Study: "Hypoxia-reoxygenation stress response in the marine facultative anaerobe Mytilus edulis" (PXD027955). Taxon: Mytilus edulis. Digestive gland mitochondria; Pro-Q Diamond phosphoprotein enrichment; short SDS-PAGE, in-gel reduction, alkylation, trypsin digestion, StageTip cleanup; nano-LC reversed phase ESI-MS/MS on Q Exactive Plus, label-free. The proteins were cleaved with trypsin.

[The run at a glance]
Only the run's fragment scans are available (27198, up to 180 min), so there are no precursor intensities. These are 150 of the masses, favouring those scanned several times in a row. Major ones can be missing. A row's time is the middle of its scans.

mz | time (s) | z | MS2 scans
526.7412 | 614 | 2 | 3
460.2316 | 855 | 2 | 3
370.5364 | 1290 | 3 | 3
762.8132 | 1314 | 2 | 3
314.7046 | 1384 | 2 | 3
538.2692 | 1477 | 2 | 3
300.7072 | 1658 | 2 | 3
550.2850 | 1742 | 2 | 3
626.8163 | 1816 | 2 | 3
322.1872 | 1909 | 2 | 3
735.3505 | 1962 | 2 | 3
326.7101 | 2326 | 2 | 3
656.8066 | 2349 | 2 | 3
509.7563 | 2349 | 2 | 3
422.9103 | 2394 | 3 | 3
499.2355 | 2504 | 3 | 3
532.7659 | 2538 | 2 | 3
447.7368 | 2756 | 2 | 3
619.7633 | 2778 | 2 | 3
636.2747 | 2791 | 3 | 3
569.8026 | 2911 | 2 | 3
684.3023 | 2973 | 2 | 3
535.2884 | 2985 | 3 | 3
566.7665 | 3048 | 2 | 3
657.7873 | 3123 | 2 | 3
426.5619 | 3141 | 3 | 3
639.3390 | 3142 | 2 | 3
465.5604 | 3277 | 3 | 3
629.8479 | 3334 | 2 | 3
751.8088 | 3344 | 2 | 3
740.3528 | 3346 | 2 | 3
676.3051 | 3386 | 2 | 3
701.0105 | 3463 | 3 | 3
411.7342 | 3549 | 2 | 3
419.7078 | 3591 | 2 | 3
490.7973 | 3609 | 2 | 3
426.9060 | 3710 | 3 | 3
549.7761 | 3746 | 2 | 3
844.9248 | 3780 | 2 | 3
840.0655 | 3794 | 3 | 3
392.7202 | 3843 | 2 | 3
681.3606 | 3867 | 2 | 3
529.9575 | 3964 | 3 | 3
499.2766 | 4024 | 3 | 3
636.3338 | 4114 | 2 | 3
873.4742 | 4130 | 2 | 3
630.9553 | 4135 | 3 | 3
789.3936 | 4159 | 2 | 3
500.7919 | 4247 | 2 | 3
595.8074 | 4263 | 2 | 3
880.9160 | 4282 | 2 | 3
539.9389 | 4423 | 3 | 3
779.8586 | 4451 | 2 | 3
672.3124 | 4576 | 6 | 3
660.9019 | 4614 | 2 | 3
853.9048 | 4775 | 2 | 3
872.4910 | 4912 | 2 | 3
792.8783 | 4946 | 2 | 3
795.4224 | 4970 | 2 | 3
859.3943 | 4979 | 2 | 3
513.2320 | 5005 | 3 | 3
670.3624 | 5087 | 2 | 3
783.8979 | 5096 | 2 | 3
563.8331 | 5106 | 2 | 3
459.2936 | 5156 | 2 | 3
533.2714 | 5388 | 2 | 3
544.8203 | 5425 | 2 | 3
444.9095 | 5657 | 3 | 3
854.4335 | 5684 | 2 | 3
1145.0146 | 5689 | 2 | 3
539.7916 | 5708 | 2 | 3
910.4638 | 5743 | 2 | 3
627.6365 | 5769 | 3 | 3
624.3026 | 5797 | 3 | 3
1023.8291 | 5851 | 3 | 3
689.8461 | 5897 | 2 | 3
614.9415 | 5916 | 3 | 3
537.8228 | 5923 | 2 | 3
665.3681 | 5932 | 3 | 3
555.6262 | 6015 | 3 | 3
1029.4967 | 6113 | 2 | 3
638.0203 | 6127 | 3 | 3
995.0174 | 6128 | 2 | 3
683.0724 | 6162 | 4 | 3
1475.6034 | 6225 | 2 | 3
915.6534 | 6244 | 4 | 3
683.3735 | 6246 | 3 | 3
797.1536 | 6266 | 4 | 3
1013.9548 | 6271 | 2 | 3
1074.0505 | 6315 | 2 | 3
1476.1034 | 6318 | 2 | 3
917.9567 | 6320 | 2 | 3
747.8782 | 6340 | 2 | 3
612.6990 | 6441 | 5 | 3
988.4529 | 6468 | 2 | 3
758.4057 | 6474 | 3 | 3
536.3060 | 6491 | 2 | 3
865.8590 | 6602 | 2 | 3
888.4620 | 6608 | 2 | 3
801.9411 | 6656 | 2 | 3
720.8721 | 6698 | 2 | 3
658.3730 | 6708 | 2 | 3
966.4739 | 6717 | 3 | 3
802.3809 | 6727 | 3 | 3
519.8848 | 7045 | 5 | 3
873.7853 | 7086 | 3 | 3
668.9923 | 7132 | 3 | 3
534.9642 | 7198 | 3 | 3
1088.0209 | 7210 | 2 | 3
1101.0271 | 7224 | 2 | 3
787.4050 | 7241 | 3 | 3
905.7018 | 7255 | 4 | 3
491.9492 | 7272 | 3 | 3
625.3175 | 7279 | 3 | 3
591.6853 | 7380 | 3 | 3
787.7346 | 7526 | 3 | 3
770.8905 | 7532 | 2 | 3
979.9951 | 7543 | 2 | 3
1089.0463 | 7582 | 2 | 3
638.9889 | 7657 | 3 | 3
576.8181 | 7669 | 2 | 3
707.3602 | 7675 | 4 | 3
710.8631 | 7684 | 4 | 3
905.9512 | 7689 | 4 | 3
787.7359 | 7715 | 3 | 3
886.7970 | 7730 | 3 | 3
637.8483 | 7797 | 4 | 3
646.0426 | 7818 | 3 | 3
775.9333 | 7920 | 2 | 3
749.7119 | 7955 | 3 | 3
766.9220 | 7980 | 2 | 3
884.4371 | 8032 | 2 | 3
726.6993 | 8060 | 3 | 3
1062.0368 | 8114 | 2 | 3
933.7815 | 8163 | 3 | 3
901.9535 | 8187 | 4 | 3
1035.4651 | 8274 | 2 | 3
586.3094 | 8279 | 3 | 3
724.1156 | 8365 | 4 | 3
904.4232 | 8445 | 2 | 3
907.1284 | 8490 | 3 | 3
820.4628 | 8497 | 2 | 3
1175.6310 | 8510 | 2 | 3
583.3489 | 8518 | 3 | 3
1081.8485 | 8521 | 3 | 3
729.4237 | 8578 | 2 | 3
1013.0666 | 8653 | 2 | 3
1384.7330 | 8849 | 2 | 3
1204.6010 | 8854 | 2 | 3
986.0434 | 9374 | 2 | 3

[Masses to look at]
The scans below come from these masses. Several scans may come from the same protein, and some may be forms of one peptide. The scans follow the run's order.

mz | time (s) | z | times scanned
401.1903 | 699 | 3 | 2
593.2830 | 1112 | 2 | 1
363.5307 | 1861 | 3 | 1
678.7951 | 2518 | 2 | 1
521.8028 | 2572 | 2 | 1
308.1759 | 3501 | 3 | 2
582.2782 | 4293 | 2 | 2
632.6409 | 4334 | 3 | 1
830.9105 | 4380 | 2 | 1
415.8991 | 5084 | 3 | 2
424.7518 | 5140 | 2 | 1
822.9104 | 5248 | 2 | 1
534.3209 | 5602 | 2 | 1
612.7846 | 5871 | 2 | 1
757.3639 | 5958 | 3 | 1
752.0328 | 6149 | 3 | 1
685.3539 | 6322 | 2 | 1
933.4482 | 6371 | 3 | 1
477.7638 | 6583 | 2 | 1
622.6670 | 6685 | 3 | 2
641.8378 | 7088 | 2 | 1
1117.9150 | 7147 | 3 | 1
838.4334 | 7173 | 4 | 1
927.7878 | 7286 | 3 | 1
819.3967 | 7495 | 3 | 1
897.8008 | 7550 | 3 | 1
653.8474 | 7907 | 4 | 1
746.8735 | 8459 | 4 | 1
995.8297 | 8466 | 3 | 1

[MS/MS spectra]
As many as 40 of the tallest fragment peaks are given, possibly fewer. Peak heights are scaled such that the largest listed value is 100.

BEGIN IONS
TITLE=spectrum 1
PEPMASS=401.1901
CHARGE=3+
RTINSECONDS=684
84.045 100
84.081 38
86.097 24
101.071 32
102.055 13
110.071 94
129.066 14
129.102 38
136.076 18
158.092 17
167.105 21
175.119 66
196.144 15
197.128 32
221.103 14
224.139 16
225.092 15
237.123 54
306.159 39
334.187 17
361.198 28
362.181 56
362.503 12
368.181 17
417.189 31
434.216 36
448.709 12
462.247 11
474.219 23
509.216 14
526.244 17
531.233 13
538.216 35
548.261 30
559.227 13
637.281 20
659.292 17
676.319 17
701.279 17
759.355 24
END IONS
Call: QIHM(ox)QNQMR [0.99]
From: Plasminogen receptor (KT) (MEDL_8679, A0A8S3QFW2)
Assigned peaks:
* 84.045 = imm(Q-NH3)
* 86.097 = imm(L/I)
* 101.071 = a1
* 110.071 = imm(H)
* 158.092 = y1-NH3
* 175.119 = y1
* 224.139 = b2-H2O
* 306.159 = y2
* 361.198 = b3-H2O
* 362.181 = b3-NH3
* 417.189 = y3-NH3
* 434.216 = y3
* 448.709 = b7++
* 462.247 = b4-CH4SO
* 509.216 = b4-NH3
* 526.244 = b4
* 531.233 = y4-NH3
* 548.261 = y4
* 637.281 = b5-NH3
* 659.292 = y5-NH3
* 676.319 = y5
* 759.355 = y6-CH4SO

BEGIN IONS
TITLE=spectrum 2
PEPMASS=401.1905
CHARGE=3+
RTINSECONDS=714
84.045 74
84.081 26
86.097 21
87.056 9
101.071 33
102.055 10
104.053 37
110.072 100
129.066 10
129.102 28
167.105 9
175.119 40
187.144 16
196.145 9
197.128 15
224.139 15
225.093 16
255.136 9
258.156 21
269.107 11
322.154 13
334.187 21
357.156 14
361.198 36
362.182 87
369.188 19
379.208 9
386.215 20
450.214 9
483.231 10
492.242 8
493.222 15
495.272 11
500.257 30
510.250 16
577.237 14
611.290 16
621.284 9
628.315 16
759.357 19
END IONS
Call: QIHMQNQM(ox)R [0.99]
From: Plasminogen receptor (KT) (MEDL_8679, A0A8S3QFW2)
Assigned peaks:
* 84.045 = imm(Q-NH3)
* 86.097 = imm(L/I)
* 87.056 = imm(N)
* 101.071 = a1
* 104.053 = imm(M)
* 110.072 = imm(H)
* 175.119 = y1
* 224.139 = b2-H2O
* 258.156 = y2-CH4SO
* 269.107 = internal HM
* 322.154 = y2
* 361.198 = b3-H2O
* 362.182 = b3-NH3
* 379.208 = b3
* 386.215 = y3-CH4SO
* 450.214 = y3
* 492.242 = b4-H2O
* 493.222 = b4-NH3
* 500.257 = y4-CH4SO
* 510.250 = b4
* 621.284 = b5-NH3
* 628.315 = y5-CH4SO
* 759.357 = y6-CH4SO

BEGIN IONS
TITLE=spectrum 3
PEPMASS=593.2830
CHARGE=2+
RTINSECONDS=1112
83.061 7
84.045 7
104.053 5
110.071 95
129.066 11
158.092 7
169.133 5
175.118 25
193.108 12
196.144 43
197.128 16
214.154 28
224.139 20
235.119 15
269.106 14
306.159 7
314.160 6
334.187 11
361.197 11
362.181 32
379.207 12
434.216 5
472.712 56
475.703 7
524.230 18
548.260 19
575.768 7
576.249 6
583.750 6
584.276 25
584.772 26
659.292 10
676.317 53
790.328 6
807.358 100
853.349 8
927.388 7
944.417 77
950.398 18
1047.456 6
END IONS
Compared with scan 1, the neutral mass is about 16.00 Da lighter. Shared peaks include scan 1's y1, y2, y3, y4 and y5.
Call: QIHMQNQMR [0.99]
From: Plasminogen receptor (KT) (MEDL_8679, A0A8S3QFW2)
Assigned peaks:
* 84.045 = imm(Q-NH3)
* 104.053 = imm(M)
* 110.071 = imm(H)
* 158.092 = y1-NH3
* 175.118 = y1
* 214.154 = a2
* 224.139 = b2-H2O
* 269.106 = internal HM
* 306.159 = y2
* 361.197 = b3-H2O
* 362.181 = b3-NH3
* 379.207 = b3
* 434.216 = y3
* 472.712 = y7++
* 548.260 = y4
* 584.276 = parent-H2O++
* 584.772 = parent-NH3++
* 659.292 = y5-NH3
* 676.317 = y5
* 790.328 = y6-NH3
* 807.358 = y6
* 927.388 = y7-NH3
* 944.417 = y7

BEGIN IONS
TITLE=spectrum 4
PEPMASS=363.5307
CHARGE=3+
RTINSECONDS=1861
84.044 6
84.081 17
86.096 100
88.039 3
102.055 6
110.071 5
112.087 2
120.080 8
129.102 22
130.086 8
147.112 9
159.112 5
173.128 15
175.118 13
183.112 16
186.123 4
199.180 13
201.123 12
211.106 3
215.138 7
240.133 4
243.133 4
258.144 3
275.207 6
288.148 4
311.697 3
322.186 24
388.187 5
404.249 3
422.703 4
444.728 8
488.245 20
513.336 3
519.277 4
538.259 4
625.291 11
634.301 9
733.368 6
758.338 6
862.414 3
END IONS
Call: LIEVDDEKK [0.99]
From: 40S ribosomal protein S6 (MEDL_10260, A0A8S3QFE6)
Assigned peaks:
* 84.044 = imm(E-H2O)
* 84.081 = imm(K-NH3)
* 86.096 = imm(L/I)
* 88.039 = imm(D)
* 102.055 = imm(E)
* 129.102 = y1-H2O
* 130.086 = y1-NH3
* 147.112 = y1
* 199.180 = a2
* 215.138 = internal IE-CO
* 240.133 = internal EK-H2O
* 243.133 = internal IE
* 258.144 = internal EK
* 275.207 = y2
* 404.249 = y3
* 422.703 = y7-H2O++
* 488.245 = y8++
* 519.277 = y4
* 634.301 = y5
* 733.368 = y6
* 862.414 = y7

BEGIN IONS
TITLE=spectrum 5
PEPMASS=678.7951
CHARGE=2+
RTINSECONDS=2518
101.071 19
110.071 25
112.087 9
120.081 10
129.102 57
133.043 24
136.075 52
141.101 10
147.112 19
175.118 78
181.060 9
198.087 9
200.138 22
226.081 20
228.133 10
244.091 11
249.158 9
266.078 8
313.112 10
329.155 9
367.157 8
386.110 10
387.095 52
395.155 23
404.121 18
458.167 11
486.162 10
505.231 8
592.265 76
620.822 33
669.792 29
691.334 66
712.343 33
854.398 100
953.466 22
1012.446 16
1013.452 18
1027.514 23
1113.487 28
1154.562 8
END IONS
Call: QDC(cam)VYVSTNDR [0.99]
From: MRC (MEDL_36099, A0A8S3SPP1)
Assigned peaks:
* 101.071 = a1
* 112.087 = imm(R-NH3)
* 133.043 = imm(C(cam))
* 136.075 = imm(Y)
* 175.118 = y1
* 226.081 = b2-H2O
* 244.091 = b2
* 386.110 = b3-H2O
* 387.095 = b3-NH3
* 404.121 = b3
* 486.162 = b4-NH3
* 505.231 = y4
* 592.265 = y5
* 669.792 = parent-H2O++
* 691.334 = y6
* 854.398 = y7
* 953.466 = y8
* 1113.487 = y9

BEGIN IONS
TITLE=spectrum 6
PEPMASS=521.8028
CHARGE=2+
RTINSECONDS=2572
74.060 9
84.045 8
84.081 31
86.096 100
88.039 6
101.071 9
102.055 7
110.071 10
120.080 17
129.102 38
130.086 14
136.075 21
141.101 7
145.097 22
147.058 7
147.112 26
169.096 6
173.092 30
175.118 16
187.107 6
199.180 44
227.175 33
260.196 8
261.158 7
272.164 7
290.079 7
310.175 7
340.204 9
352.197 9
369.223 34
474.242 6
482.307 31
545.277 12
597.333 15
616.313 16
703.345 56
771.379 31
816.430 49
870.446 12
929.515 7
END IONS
Call: ILISAAQGNR [0.99]
From: Annexin (MEDL_9613, A0A8S3QEI1)
Assigned peaks:
* 84.045 = imm(Q-NH3)
* 86.096 = imm(L/I)
* 101.071 = imm(Q)
* 175.118 = y1
* 199.180 = a2
* 227.175 = b2
* 474.242 = y4
* 545.277 = y5
* 616.313 = y6
* 703.345 = y7
* 816.430 = y8
* 929.515 = y9

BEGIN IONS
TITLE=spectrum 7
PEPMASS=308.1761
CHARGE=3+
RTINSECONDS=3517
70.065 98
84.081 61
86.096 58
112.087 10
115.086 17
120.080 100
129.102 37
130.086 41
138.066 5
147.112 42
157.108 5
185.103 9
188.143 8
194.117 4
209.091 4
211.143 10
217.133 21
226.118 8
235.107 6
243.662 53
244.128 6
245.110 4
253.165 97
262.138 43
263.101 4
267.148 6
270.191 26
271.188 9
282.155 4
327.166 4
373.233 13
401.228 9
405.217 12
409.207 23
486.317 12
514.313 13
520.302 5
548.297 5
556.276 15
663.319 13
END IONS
Call: LRPFFDK [0.99]
From: 40S ribosomal protein S6 (MEDL_10260, A0A8S3QFE6)
Assigned peaks:
* 70.065 = imm(P)
* 84.081 = imm(K-NH3)
* 86.096 = imm(L/I)
* 112.087 = imm(R-NH3)
* 120.080 = imm(F)
* 129.102 = y1-H2O
* 130.086 = y1-NH3
* 147.112 = y1
* 235.107 = internal FD-CO
* 244.128 = y2-H2O
* 245.110 = y2-NH3
* 253.165 = b2-NH3
* 262.138 = y2
* 263.101 = internal FD
* 270.191 = b2
* 327.166 = y5++
* 401.228 = internal RPF
* 405.217 = y6++
* 409.207 = y3
* 486.317 = a4
* 514.313 = b4
* 548.297 = internal RPFF
* 556.276 = y4

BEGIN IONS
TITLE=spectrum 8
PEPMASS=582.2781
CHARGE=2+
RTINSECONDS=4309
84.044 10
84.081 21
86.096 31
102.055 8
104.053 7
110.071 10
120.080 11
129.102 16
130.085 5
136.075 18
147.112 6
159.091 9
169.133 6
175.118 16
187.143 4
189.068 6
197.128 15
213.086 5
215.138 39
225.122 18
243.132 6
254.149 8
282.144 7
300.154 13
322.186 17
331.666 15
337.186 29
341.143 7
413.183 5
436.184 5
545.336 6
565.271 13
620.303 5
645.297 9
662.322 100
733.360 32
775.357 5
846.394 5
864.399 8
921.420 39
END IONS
Call: ELGMAPGGEFR [0.99]
From: TraB domain-containing protein (MEDL_27325, A0A8S3RWN0)
Assigned peaks:
* 84.044 = imm(E-H2O)
* 86.096 = imm(L/I)
* 102.055 = a1
* 104.053 = imm(M)
* 120.080 = imm(F)
* 175.118 = y1
* 189.068 = internal GM
* 215.138 = a2
* 225.122 = b2-H2O
* 243.132 = b2
* 282.144 = b3-H2O
* 300.154 = b3
* 322.186 = y2
* 331.666 = y6++
* 341.143 = internal PGGE
* 413.183 = b4-H2O
* 565.271 = y5
* 645.297 = y6-NH3
* 662.322 = y6
* 733.360 = y7
* 846.394 = y8-H2O
* 864.399 = y8
* 921.420 = y9

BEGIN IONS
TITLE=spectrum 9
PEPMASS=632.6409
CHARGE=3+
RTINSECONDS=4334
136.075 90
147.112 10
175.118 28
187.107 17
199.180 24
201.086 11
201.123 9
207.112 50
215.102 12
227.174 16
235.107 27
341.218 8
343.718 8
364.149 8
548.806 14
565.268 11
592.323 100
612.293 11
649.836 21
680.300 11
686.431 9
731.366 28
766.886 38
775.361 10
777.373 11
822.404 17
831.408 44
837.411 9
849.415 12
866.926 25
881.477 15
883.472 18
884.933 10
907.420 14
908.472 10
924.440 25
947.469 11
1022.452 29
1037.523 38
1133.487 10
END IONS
Call: YAEAYDSPTPDRELLR [0.99]
From: NOX2 (MEDL_15951, A0A8S3R2D1)
Assigned peaks:
* 136.075 = imm(Y)
* 175.118 = y1
* 199.180 = internal LL-CO
* 201.086 = internal AE
* 207.112 = a2
* 227.174 = internal LL
* 235.107 = b2
* 343.718 = y5++
* 364.149 = b3
* 548.806 = y9++
* 592.323 = y10++
* 649.836 = y11++
* 686.431 = y5
* 731.366 = y12++
* 766.886 = y13++
* 822.404 = y14-H2O++
* 831.408 = y14++
* 866.926 = y15++
* 881.477 = y7-NH3

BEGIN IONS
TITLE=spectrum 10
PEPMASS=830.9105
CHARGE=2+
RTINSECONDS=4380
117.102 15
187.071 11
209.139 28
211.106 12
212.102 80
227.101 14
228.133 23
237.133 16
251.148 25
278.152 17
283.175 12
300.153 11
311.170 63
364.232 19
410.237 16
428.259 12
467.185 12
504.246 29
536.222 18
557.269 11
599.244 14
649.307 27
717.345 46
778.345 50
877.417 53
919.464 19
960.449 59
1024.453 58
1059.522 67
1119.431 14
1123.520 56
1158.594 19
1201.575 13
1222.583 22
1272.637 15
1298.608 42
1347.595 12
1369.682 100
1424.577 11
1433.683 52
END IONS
Call: VQPNVVM(ox)VELC(cam)NSR [0.99]
From: TraB domain-containing protein (MEDL_27325, A0A8S3RWN0)
Assigned peaks:
* 211.106 = b2-NH3
* 228.133 = b2
* 311.170 = internal PNV
* 410.237 = internal PNVV
* 536.222 = y4
* 649.307 = y5
* 717.345 = y12++
* 778.345 = y6
* 877.417 = y7
* 960.449 = y8-CH4SO
* 1024.453 = y8
* 1059.522 = y9-CH4SO
* 1123.520 = y9
* 1158.594 = y10-CH4SO
* 1222.583 = y10
* 1272.637 = y11-CH4SO
* 1369.682 = y12-CH4SO
* 1433.683 = y12

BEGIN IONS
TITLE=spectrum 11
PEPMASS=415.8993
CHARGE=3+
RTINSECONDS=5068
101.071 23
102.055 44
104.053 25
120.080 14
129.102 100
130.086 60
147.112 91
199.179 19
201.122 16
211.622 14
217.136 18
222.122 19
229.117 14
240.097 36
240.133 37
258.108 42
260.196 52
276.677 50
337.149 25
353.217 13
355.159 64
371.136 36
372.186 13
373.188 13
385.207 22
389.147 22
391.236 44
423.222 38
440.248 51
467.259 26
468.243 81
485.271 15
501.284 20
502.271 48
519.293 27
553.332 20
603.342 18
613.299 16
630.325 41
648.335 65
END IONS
Call: QKDLLEQMLK [0.99]
From: TraB domain-containing protein (MEDL_27325, A0A8S3RWN0)
Assigned peaks:
* 101.071 = a1
* 102.055 = imm(E)
* 104.053 = imm(M)
* 120.080 = b2-H2O++
* 129.102 = y1-H2O
* 130.086 = y1-NH3
* 147.112 = y1
* 201.122 = internal DL-CO
* 229.117 = internal DL
* 240.097 = internal EQ-H2O
* 240.133 = b2-NH3
* 258.108 = internal EQ
* 260.196 = y2
* 355.159 = b3-NH3
* 371.136 = internal EQM-H2O
* 372.186 = b3
* 373.188 = internal QML
* 389.147 = internal EQM
* 391.236 = y3
* 467.259 = b4-H2O
* 468.243 = b4-NH3
* 485.271 = b4
* 501.284 = y4-H2O
* 502.271 = y4-NH3
* 519.293 = y4
* 630.325 = y5-H2O
* 648.335 = y5

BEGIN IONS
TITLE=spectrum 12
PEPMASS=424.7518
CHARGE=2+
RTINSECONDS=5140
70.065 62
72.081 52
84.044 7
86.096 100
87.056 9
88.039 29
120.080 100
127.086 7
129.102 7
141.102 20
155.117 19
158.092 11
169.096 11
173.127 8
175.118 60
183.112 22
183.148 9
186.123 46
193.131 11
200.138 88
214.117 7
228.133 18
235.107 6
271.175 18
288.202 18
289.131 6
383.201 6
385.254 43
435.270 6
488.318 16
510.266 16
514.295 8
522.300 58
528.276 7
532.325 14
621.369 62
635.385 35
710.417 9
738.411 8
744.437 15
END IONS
Call: NLVSFLR [0.99]
From: NOX2 (MEDL_15951, A0A8S3R2D1)
Assigned peaks:
* 72.081 = imm(V)
* 86.096 = imm(L/I)
* 87.056 = a1
* 120.080 = imm(F)
* 158.092 = y1-NH3
* 175.118 = y1
* 200.138 = a2
* 228.133 = b2
* 235.107 = internal SF
* 271.175 = y2-NH3
* 288.202 = y2
* 435.270 = y3
* 522.300 = y4
* 621.369 = y5
Looks chimeric with: ELREPLFPLR [z=3] - y3 385.254, b4 528.276, y4 532.325, b6 738.411

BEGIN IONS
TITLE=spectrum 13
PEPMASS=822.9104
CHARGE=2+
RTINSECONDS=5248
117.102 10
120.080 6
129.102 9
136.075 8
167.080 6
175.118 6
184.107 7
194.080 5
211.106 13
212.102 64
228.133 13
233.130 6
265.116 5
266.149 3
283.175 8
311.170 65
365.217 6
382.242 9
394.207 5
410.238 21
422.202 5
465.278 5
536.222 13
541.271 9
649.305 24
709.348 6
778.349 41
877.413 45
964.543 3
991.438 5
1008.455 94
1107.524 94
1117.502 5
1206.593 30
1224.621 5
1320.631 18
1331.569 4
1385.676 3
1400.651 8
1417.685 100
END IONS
Against scan 10, this peptide measures about 16.00 Da lighter. The peaks in common include that scan's b2, y4, y5, y6 and y7. Moved by the same mass, divided by the ion's charge: scan 10's y8 to 1008.455, y9 to 1107.524, y10 to 1206.593, y12 to 1417.685, y12++ to 709.348.
Call: VQPNVVMVELC(cam)NSR [0.99]
From: TraB domain-containing protein (MEDL_27325, A0A8S3RWN0)
Assigned peaks:
* 175.118 = y1
* 184.107 = internal PN-CO
* 211.106 = b2-NH3
* 212.102 = internal PN
* 228.133 = b2
* 311.170 = internal PNV
* 410.238 = internal PNVV
* 422.202 = b4-NH3
* 536.222 = y4
* 649.305 = y5
* 709.348 = y12++
* 778.349 = y6
* 877.413 = y7
* 991.438 = y8-NH3
* 1008.455 = y8
* 1107.524 = y9
* 1206.593 = y10
* 1320.631 = y11
* 1400.651 = y12-NH3
* 1417.685 = y12

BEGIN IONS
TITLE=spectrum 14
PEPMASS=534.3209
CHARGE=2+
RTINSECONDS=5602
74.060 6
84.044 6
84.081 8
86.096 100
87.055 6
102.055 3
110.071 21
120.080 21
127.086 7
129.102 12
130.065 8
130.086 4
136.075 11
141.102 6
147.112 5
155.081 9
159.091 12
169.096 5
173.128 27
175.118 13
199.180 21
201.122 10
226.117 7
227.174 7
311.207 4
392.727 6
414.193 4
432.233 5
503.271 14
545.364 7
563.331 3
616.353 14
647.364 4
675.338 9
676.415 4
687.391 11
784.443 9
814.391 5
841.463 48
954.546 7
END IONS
Call: ILGPALAWAR [0.99]
From: NOX2 (MEDL_15951, A0A8S3R2D1)
Assigned peaks:
* 86.096 = imm(L/I)
* 127.086 = internal GP-CO
* 141.102 = internal PA-CO
* 155.081 = internal GP
* 159.091 = imm(W)
* 169.096 = internal PA
* 175.118 = y1
* 199.180 = a2
* 226.117 = internal GPA
* 227.174 = b2
* 392.727 = y7++
* 432.233 = y3
* 503.271 = y4
* 616.353 = y5
* 687.391 = y6
* 784.443 = y7
* 841.463 = y8
* 954.546 = y9

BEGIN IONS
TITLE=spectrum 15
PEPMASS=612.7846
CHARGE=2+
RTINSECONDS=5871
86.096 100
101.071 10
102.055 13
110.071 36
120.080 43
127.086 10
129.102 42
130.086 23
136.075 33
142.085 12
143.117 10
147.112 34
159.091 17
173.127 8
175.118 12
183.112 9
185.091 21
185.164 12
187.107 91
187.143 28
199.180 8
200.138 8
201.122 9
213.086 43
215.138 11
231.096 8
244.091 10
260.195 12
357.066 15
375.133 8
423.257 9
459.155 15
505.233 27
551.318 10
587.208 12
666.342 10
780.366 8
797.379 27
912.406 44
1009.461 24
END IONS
Call: DVPDMDQYLK picked at isotope +1 [0.99]
From: Uncharacterized protein (MEDL_18128, A0A8S3RA81)
Assigned peaks:
* 86.096 = imm(L/I)
* 101.071 = imm(Q)
* 129.102 = y1-H2O
* 130.086 = y1-NH3
* 136.075 = imm(Y)
* 147.112 = y1
* 185.091 = internal PD-CO
* 187.107 = a2
* 213.086 = internal PD
* 244.091 = internal DQ
* 260.195 = y2
* 375.133 = internal MDQ
* 423.257 = y3
* 505.233 = y8++
* 551.318 = y4
* 587.208 = internal PDMDQ
* 666.342 = y5
* 797.379 = y6
* 912.406 = y7
* 1009.461 = y8

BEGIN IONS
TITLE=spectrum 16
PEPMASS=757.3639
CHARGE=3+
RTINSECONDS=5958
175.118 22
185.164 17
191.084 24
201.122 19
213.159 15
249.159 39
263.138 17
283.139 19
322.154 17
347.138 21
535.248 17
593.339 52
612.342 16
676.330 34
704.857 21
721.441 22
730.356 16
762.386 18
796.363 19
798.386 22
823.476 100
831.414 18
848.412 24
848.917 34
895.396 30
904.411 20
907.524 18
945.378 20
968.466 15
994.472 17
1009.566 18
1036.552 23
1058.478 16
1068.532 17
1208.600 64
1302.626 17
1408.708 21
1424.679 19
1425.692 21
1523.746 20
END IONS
Call: M(ox)AQEVTADSLGDEWKGYVVR [0.99]
From: 40S ribosomal protein S6 (MEDL_10260, A0A8S3QFE6)
Assigned peaks:
* 175.118 = y1
* 191.084 = a2
* 283.139 = b3-CH4SO
* 347.138 = b3
* 593.339 = y5
* 704.857 = y12++
* 721.441 = y6
* 762.386 = y13++
* 848.412 = y15++
* 848.917 = y15++ iso1
* 907.524 = y7
* 1036.552 = y8
* 1208.600 = y10
* 1408.708 = y12
* 1523.746 = y13

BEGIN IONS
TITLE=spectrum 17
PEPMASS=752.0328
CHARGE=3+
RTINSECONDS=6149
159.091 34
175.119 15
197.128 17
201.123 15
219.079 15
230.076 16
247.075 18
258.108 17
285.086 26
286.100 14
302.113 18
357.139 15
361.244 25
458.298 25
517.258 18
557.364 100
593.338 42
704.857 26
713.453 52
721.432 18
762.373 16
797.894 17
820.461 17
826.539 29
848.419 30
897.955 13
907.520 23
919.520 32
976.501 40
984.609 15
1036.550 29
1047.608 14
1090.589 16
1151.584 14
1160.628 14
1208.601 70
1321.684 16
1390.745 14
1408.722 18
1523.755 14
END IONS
Relative to scan 16, the neutral mass is about 15.99 Da lighter. Shared peaks include that scan's y7, y8, y10, y12, y12++, y13, y13++ and y15++.
Call: MAQEVTADSLGDEWKGYVVR [0.99]
From: 40S ribosomal protein S6 (MEDL_10260, A0A8S3QFE6)
Assigned peaks:
* 159.091 = imm(W)
* 175.119 = y1
* 201.123 = internal VT
* 258.108 = internal QE
* 593.338 = y5
* 704.857 = y12++
* 721.432 = y6
* 762.373 = y13++
* 797.894 = y14++
* 848.419 = y15++
* 897.955 = y16++
* 907.520 = y7
* 1036.550 = y8
* 1151.584 = y9
* 1208.601 = y10
* 1321.684 = y11
* 1408.722 = y12
* 1523.755 = y13

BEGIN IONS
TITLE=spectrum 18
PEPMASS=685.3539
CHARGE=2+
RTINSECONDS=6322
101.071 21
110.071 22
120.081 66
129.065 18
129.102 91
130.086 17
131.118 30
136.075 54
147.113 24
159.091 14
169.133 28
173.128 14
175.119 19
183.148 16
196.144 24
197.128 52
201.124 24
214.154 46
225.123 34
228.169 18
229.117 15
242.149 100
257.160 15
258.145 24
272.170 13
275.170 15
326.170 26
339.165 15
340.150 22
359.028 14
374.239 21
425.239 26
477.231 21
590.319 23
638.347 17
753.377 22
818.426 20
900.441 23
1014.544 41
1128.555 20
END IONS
Call: QIDLFDTYVQK [0.99]
From: Transcription elongation factor, mitochondrial (MEDL_20937, A0A8S3RD61)
Assigned peaks:
* 101.071 = a1
* 120.081 = imm(F)
* 129.102 = y1-H2O
* 130.086 = y1-NH3
* 136.075 = imm(Y)
* 147.113 = y1
* 201.124 = internal ID-CO
* 214.154 = a2
* 225.123 = b2-NH3
* 229.117 = internal ID
* 242.149 = b2
* 257.160 = y2-H2O
* 258.145 = y2-NH3
* 275.170 = y2
* 339.165 = b3-H2O
* 340.150 = b3-NH3
* 374.239 = y3
* 477.231 = internal LFDT
* 638.347 = y5
* 753.377 = y6
* 900.441 = y7
* 1128.555 = y9

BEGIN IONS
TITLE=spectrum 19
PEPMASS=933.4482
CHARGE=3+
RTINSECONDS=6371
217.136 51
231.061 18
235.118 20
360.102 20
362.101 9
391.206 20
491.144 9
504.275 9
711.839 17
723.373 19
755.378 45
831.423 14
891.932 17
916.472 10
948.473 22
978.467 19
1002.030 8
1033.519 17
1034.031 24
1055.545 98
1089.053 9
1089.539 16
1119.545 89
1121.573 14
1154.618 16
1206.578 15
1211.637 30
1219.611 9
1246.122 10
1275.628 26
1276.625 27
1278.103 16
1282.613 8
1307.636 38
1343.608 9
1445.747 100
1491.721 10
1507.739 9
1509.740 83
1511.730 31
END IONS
Call: IMDDEQGLLC(cam)IPHGVPTM(ox)QSIEAAR picked at isotope +1 [0.90]
From: Plasminogen receptor (KT) (MEDL_8679, A0A8S3QFW2)
Assigned peaks:
* 217.136 = a2
* 360.102 = internal DDE
* 362.101 = internal MDD
* 391.206 = internal PHGV
* 491.144 = internal MDDE
* 723.373 = y14-CH4SO++
* 755.378 = y14++
* 891.932 = y16++
* 916.472 = y17-CH4SO++
* 948.473 = y17++
* 1033.519 = y19++
* 1055.545 = y10-CH4SO
* 1089.053 = y20-NH3++
* 1119.545 = y10
* 1154.618 = y11-CH4SO
* 1211.637 = y12-CH4SO
* 1275.628 = y12
* 1276.625 = y12 iso1
* 1445.747 = y14-CH4SO
* 1491.721 = y14-H2O
* 1509.740 = y14

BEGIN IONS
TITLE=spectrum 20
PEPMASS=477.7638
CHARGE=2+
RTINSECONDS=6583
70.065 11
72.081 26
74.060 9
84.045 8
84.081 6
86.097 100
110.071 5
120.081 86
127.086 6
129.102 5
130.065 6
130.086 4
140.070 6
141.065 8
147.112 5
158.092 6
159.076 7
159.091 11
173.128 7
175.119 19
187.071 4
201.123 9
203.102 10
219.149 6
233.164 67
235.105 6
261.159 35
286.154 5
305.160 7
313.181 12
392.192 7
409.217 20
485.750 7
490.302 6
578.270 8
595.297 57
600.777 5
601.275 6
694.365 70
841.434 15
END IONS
Call: LFVWSFR [0.99]
From: TraB domain-containing protein (MEDL_27325, A0A8S3RWN0)
Assigned peaks:
* 72.081 = imm(V)
* 86.097 = imm(L/I)
* 120.081 = imm(F)
* 158.092 = y1-NH3
* 159.091 = imm(W)
* 175.119 = y1
* 233.164 = a2
* 235.105 = internal SF
* 261.159 = b2
* 286.154 = internal VW
* 305.160 = y2-NH3
* 392.192 = y3-NH3
* 409.217 = y3
* 578.270 = y4-NH3
* 595.297 = y4
* 694.365 = y5
* 841.434 = y6

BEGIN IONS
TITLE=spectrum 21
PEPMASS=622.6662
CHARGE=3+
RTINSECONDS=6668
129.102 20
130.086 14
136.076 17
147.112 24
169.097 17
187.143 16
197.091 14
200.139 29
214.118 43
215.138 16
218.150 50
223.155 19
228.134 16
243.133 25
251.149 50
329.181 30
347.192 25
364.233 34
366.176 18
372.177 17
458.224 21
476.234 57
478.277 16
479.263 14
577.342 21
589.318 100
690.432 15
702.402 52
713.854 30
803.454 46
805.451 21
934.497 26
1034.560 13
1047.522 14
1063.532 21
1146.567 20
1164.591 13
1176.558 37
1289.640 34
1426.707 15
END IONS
Call: VNILHLDEETLLEEAK [0.99]
From: TraB domain-containing protein (MEDL_27325, A0A8S3RWN0)
Assigned peaks:
* 129.102 = y1-H2O
* 130.086 = y1-NH3
* 147.112 = y1
* 187.143 = internal TL-CO
* 197.091 = b2-NH3
* 200.139 = y2-H2O
* 214.118 = b2
* 215.138 = internal TL
* 218.150 = y2
* 223.155 = internal LH-CO
* 228.134 = internal NI
* 243.133 = internal LE
* 251.149 = internal LH
* 329.181 = y3-H2O
* 347.192 = y3
* 364.233 = internal ILH
* 366.176 = internal HLD
* 372.177 = internal LEE
* 458.224 = y4-H2O
* 476.234 = y4
* 478.277 = internal NILH
* 479.263 = internal LHLD
* 577.342 = b5
* 589.318 = y5
* 690.432 = b6
* 702.402 = y6
* 713.854 = y12++
* 803.454 = y7
* 805.451 = b7
* 934.497 = b8
* 1063.532 = b9
* 1146.567 = b10-H2O
* 1164.591 = b10
* 1176.558 = y10
* 1289.640 = y11
* 1426.707 = y12

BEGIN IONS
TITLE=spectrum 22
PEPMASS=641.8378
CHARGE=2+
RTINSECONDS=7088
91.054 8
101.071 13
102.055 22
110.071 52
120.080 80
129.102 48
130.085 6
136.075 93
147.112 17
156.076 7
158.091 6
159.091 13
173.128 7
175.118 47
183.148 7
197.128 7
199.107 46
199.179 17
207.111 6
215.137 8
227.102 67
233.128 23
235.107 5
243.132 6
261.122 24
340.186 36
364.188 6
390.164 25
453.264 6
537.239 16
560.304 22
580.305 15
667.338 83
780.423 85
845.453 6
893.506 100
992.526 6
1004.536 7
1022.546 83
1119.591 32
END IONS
Call: YPELLSYLER [0.99]
From: GST (MEDL_20040, A0A8S3RG91)
Assigned peaks:
* 102.055 = imm(E)
* 136.075 = imm(Y)
* 158.091 = y1-NH3
* 175.118 = y1
* 199.107 = internal PE-CO
* 215.137 = internal EL-CO
* 227.102 = internal PE
* 233.128 = a2
* 243.132 = internal EL
* 261.122 = b2
* 340.186 = internal PEL
* 390.164 = b3
* 560.304 = y9++
* 580.305 = y4
* 667.338 = y5
* 780.423 = y6
* 893.506 = y7
* 1004.536 = y8-H2O
* 1022.546 = y8
* 1119.591 = y9

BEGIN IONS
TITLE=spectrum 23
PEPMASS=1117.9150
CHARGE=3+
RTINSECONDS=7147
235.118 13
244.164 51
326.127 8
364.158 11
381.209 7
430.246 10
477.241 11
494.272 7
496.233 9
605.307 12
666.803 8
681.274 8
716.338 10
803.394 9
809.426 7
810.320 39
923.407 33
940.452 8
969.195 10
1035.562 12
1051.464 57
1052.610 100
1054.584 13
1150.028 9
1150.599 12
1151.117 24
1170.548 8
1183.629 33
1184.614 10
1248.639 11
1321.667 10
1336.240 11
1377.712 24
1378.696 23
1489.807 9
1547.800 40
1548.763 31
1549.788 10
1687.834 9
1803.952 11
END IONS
Call: STEEPHELQPTTVVGVVGIGHMPGIIQN(deam)WPK [0.40]; else STEEPHELQPTTVVGVVGIGHMPGIIQNWPK picked at isotope +1 [0.35]; else STEEPHELQPTTVVGVVGIGHMPGIIQ(deam)NWPK [0.10]
From: TraB domain-containing protein (MEDL_27325, A0A8S3RWN0)
Assigned peaks for the leading candidate:
* 235.118 = internal PH
* 244.164 = y2
* 326.127 = internal GHM
* 364.158 = internal EPH
* 430.246 = y3
* 477.241 = internal PHEL
* 666.803 = b12-H2O++
* 681.274 = b6
* 716.338 = b13-H2O++
* 803.394 = b15++
* 810.320 = b7
* 923.407 = b8
* 1051.464 = b9
* 1151.117 = y22++
* 1184.614 = y10
* 1321.667 = y11
* 1336.240 = y25++
* 1378.696 = y12
* 1548.763 = b14
* 1687.834 = b16-NH3
* 1803.952 = y17

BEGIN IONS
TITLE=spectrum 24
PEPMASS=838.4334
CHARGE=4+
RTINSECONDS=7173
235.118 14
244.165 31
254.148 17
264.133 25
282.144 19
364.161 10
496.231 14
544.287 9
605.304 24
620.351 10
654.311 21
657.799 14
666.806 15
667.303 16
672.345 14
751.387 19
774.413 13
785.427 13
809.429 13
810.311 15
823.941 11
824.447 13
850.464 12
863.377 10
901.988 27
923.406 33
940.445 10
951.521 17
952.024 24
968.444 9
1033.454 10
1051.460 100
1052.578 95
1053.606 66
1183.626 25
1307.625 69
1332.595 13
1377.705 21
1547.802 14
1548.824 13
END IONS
Call: STEEPHELQPTTVVGVVGIGHMPGIIQNWPK [0.90]
From: TraB domain-containing protein (MEDL_27325, A0A8S3RWN0)
Assigned peaks:
* 235.118 = internal PH
* 244.165 = y2
* 264.133 = y4-NH3++
* 364.161 = internal EPH
* 544.287 = y4
* 605.304 = internal PHELQ
* 666.806 = b12-H2O++
* 667.303 = b12-NH3++
* 672.345 = y5
* 774.413 = y14++
* 785.427 = y6
* 823.941 = y15++
* 824.447 = y15++ iso1
* 901.988 = y17++
* 923.406 = b8
* 951.521 = y18++
* 952.024 = y18++ iso1
* 1033.454 = b9-H2O
* 1051.460 = b9
* 1052.578 = y9
* 1183.626 = y10
* 1332.595 = b12-H2O
* 1377.705 = y12
* 1547.802 = y14

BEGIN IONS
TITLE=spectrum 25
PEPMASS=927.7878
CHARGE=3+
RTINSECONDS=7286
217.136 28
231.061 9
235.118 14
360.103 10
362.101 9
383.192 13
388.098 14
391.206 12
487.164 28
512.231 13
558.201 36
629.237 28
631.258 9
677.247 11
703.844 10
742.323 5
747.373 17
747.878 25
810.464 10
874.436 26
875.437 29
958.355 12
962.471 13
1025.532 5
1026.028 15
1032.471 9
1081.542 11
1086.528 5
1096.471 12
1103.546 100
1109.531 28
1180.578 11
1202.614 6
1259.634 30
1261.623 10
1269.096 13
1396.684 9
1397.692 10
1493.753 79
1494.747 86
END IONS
Call: IMDDEQGLLC(cam)IPHGVPTMQSIEAAR [0.90]
From: Plasminogen receptor (KT) (MEDL_8679, A0A8S3QFW2)
Assigned peaks:
* 217.136 = a2
* 360.103 = internal DDE
* 362.101 = internal MDD
* 391.206 = internal PHGV
* 747.373 = y14++
* 747.878 = y14++ iso1
* 875.437 = y16-NH3++
* 1025.532 = y19++
* 1086.528 = y10-NH3
* 1103.546 = y10
* 1202.614 = y11
* 1259.634 = y12
* 1269.096 = y23++
* 1396.684 = y13
* 1397.692 = y13 iso1
* 1493.753 = y14
* 1494.747 = y14 iso1

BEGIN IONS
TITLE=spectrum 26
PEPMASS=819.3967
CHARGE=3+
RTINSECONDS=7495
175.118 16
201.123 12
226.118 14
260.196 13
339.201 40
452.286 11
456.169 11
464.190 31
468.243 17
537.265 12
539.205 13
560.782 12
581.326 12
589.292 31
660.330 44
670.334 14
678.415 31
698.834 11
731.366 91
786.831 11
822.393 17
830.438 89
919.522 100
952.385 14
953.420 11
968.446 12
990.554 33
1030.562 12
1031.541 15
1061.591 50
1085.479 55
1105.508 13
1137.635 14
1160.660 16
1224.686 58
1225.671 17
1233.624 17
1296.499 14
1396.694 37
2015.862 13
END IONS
Call: IGC(cam)AC(cam)GFWGDTAVAAPQLIYGTK [0.90]
From: Uncharacterized protein (MEDL_18128, A0A8S3RA81)
Assigned peaks:
* 339.201 = internal PQL
* 452.286 = internal PQLI
* 468.243 = y4
* 581.326 = y5
* 919.522 = y8
* 952.385 = b8
* 990.554 = y9
* 1061.591 = y10
* 1160.660 = y11
* 1296.499 = b12

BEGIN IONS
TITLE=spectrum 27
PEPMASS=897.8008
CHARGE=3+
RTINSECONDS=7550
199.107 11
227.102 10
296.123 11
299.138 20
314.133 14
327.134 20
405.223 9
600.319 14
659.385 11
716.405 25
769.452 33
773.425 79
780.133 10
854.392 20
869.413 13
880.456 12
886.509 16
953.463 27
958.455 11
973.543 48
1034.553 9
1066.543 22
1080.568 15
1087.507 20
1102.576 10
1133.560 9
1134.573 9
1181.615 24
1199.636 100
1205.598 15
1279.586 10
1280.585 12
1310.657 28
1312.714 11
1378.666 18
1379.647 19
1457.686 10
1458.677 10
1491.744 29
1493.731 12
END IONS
Call: YYVPGIHGMNFVLPESLGGGGVASLR picked at isotope +1 [0.90]
From: Uncharacterized protein (MEDL_18128, A0A8S3RA81)
Assigned peaks:
* 199.107 = internal PE-CO
* 227.102 = internal PE
* 296.123 = internal PES-H2O
* 299.138 = a2
* 314.133 = internal PES
* 327.134 = b2
* 405.223 = internal PGIH
* 600.319 = y13++
* 659.385 = y7
* 716.405 = y8
* 773.425 = y9
* 886.509 = y10
* 973.543 = y11
* 1102.576 = y12
* 1181.615 = y13-H2O
* 1199.636 = y13
* 1279.586 = b11
* 1280.585 = b11 iso1
* 1312.714 = y14
* 1378.666 = b12
* 1491.744 = b13

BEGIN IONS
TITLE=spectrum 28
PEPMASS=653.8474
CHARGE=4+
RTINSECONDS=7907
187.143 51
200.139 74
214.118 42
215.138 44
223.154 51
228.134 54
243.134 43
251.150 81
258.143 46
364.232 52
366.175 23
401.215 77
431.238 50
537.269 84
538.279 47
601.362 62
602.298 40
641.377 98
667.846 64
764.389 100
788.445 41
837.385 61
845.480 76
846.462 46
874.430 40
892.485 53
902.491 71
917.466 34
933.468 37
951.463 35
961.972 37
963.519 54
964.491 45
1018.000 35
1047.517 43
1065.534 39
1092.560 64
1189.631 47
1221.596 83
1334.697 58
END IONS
Call: VNILHLDEETLLEEAKNINFEK picked at isotope +1 [0.90]
From: TraB domain-containing protein (MEDL_27325, A0A8S3RWN0)
Assigned peaks:
* 214.118 = b2
* 258.143 = y2-H2O
* 364.232 = internal ILH
* 366.175 = internal HLD
* 537.269 = y4
* 538.279 = y9-NH3++
* 602.298 = y10-H2O++
* 667.846 = y11++
* 764.389 = y6
* 892.485 = y7
* 917.466 = b8-NH3
* 963.519 = y8
* 1018.000 = y17++
* 1092.560 = y9
* 1221.596 = y10
* 1334.697 = y11

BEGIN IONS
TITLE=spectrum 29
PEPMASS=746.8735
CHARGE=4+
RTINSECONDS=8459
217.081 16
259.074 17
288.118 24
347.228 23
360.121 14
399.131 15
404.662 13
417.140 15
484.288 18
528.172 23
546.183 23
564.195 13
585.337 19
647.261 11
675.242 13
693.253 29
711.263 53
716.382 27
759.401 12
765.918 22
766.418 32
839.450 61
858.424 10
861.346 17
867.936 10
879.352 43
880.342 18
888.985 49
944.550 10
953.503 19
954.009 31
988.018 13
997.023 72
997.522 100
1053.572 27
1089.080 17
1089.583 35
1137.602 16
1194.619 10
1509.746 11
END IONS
Call: EM(ox)TGEFPALSEVFVSERDVFLTHSLK [0.99]
From: TraB domain-containing protein (MEDL_27325, A0A8S3RWN0)
Assigned peaks:
* 217.081 = internal SE
* 259.074 = b2-H2O
* 288.118 = internal TGE
* 347.228 = y3
* 360.121 = b3-H2O
* 417.140 = b4-H2O
* 484.288 = y4
* 546.183 = b5-H2O
* 564.195 = b5
* 585.337 = y5
* 647.261 = b6-CH4SO
* 693.253 = b6-H2O
* 711.263 = b6
* 716.382 = y12++
* 765.918 = y13++
* 766.418 = y13++ iso1
* 839.450 = y14++
* 861.346 = b8-H2O
* 879.352 = b8
* 888.985 = y15++
* 944.550 = y8
* 953.503 = y16++
* 954.009 = y16++ iso1
* 988.018 = y17-H2O++
* 997.023 = y17++
* 997.522 = y17++ iso1
* 1053.572 = y18++
* 1089.080 = y19++
* 1089.583 = y19++ iso1
* 1137.602 = y20++

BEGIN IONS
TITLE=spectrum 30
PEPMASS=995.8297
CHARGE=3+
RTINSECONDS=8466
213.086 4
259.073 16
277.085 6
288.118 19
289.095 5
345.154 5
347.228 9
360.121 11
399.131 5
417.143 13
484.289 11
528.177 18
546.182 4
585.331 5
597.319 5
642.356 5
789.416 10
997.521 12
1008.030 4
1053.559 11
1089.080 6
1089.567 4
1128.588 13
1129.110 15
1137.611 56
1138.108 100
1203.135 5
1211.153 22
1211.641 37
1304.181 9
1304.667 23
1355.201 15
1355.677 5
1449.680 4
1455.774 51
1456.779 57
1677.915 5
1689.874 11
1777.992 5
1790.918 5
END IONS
Call: EM(ox)TGEFPALSEVFVSERDVFLTHSLK picked at isotope +1 [0.90]
From: TraB domain-containing protein (MEDL_27325, A0A8S3RWN0)
Assigned peaks:
* 213.086 = b2-CH4SO
* 259.073 = b2-H2O
* 277.085 = b2
* 288.118 = internal TGE
* 347.228 = y3
* 360.121 = b3-H2O
* 417.143 = b4-H2O
* 484.289 = y4
* 546.182 = b5-H2O
* 585.331 = y5
* 597.319 = internal PALSEV
* 1053.559 = y18++
* 1089.080 = y19++
* 1128.588 = y20-H2O++
* 1129.110 = y20-NH3++
* 1137.611 = y20++
* 1138.108 = y20++ iso1
* 1211.153 = y21++
* 1304.181 = y23++
* 1677.915 = y14

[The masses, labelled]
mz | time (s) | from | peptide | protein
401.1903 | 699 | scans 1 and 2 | QIHM(ox)QNQMR | Plasminogen receptor (KT) (A0A8S3QFW2)
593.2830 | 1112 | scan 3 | QIHMQNQMR | Plasminogen receptor (KT) (A0A8S3QFW2)
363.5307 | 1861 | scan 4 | LIEVDDEKK | 40S ribosomal protein S6 (A0A8S3QFE6)
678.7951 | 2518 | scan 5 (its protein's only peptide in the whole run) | QDC(cam)VYVSTNDR | MRC (A0A8S3SPP1) (rests on one peptide)
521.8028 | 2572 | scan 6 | ILISAAQGNR | Annexin (A0A8S3QEI1)
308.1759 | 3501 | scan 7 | LRPFFDK | 40S ribosomal protein S6 (A0A8S3QFE6)
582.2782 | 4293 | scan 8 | ELGMAPGGEFR | TraB domain-containing protein (A0A8S3RWN0)
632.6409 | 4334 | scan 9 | YAEAYDSPTPDRELLR | NOX2 (A0A8S3R2D1)
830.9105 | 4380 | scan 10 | VQPNVVM(ox)VELC(cam)NSR | TraB domain-containing protein (A0A8S3RWN0)
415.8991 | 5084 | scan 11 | QKDLLEQMLK | TraB domain-containing protein (A0A8S3RWN0)
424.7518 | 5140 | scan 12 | NLVSFLR | NOX2 (A0A8S3R2D1)
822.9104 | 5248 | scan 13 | VQPNVVMVELC(cam)NSR | TraB domain-containing protein (A0A8S3RWN0)
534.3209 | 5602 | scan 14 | ILGPALAWAR | NOX2 (A0A8S3R2D1)
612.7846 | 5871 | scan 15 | DVPDMDQYLK picked at isotope +1 | Uncharacterized protein (A0A8S3RA81)
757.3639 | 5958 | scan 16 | M(ox)AQEVTADSLGDEWKGYVVR | 40S ribosomal protein S6 (A0A8S3QFE6)
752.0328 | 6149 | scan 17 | MAQEVTADSLGDEWKGYVVR | 40S ribosomal protein S6 (A0A8S3QFE6)
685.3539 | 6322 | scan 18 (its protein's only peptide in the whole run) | QIDLFDTYVQK | Transcription elongation factor, mitochondrial (A0A8S3RD61) (rests on one peptide)
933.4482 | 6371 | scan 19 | IMDDEQGLLC(cam)IPHGVPTM(ox)QSIEAAR picked at isotope +1 | Plasminogen receptor (KT) (A0A8S3QFW2)
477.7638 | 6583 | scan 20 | LFVWSFR | TraB domain-containing protein (A0A8S3RWN0)
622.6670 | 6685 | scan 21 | VNILHLDEETLLEEAK | TraB domain-containing protein (A0A8S3RWN0)
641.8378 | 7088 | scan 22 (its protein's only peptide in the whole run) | YPELLSYLER | GST (A0A8S3RG91) (rests on one peptide)
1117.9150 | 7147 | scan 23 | STEEPHELQPTTVVGVVGIGHMPGIIQN(deam)WPK (uncertain) | TraB domain-containing protein (A0A8S3RWN0)
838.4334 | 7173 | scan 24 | STEEPHELQPTTVVGVVGIGHMPGIIQNWPK | TraB domain-containing protein (A0A8S3RWN0)
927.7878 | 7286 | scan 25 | IMDDEQGLLC(cam)IPHGVPTMQSIEAAR | Plasminogen receptor (KT) (A0A8S3QFW2)
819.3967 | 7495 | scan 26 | IGC(cam)AC(cam)GFWGDTAVAAPQLIYGTK | Uncharacterized protein (A0A8S3RA81)
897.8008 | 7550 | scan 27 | YYVPGIHGMNFVLPESLGGGGVASLR picked at isotope +1 | Uncharacterized protein (A0A8S3RA81)
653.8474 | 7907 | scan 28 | VNILHLDEETLLEEAKNINFEK picked at isotope +1 | TraB domain-containing protein (A0A8S3RWN0)
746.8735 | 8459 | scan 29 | EM(ox)TGEFPALSEVFVSERDVFLTHSLK | TraB domain-containing protein (A0A8S3RWN0)
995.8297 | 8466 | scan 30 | EM(ox)TGEFPALSEVFVSERDVFLTHSLK picked at isotope +1 | TraB domain-containing protein (A0A8S3RWN0)

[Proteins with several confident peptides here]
- Scans 1, 2, 3, 19 and 25: 2 peptides of Plasminogen receptor (KT) (MEDL_8679, A0A8S3QFW2). These scans cover residues 31-39 and 113-137 of its 153 residues.
- Scans 4, 7, 16 and 17: 3 peptides of 40S ribosomal protein S6 (MEDL_10260, A0A8S3QFE6). These scans cover residues 15-30 and 32-51 of its 242 residues.
- Scans 8, 10, 11, 13, 20, 21, 23, 24, 28, 29 and 30: 8 peptides of TraB domain-containing protein (MEDL_27325, A0A8S3RWN0). These scans cover residues 101-136, 165-175, 236-271, 279-309 and 329-335 of its 363 residues.
- Scans 9, 12 and 14: 3 peptides of NOX2 (MEDL_15951, A0A8S3R2D1). These scans cover residues 44-53, 73-79 and 126-141 of its 562 residues.
- Scans 15, 26 and 27: 3 peptides of Uncharacterized protein (MEDL_18128, A0A8S3RA81). These scans cover residues 42-64, 537-562 and 581-590 of its 593 residues.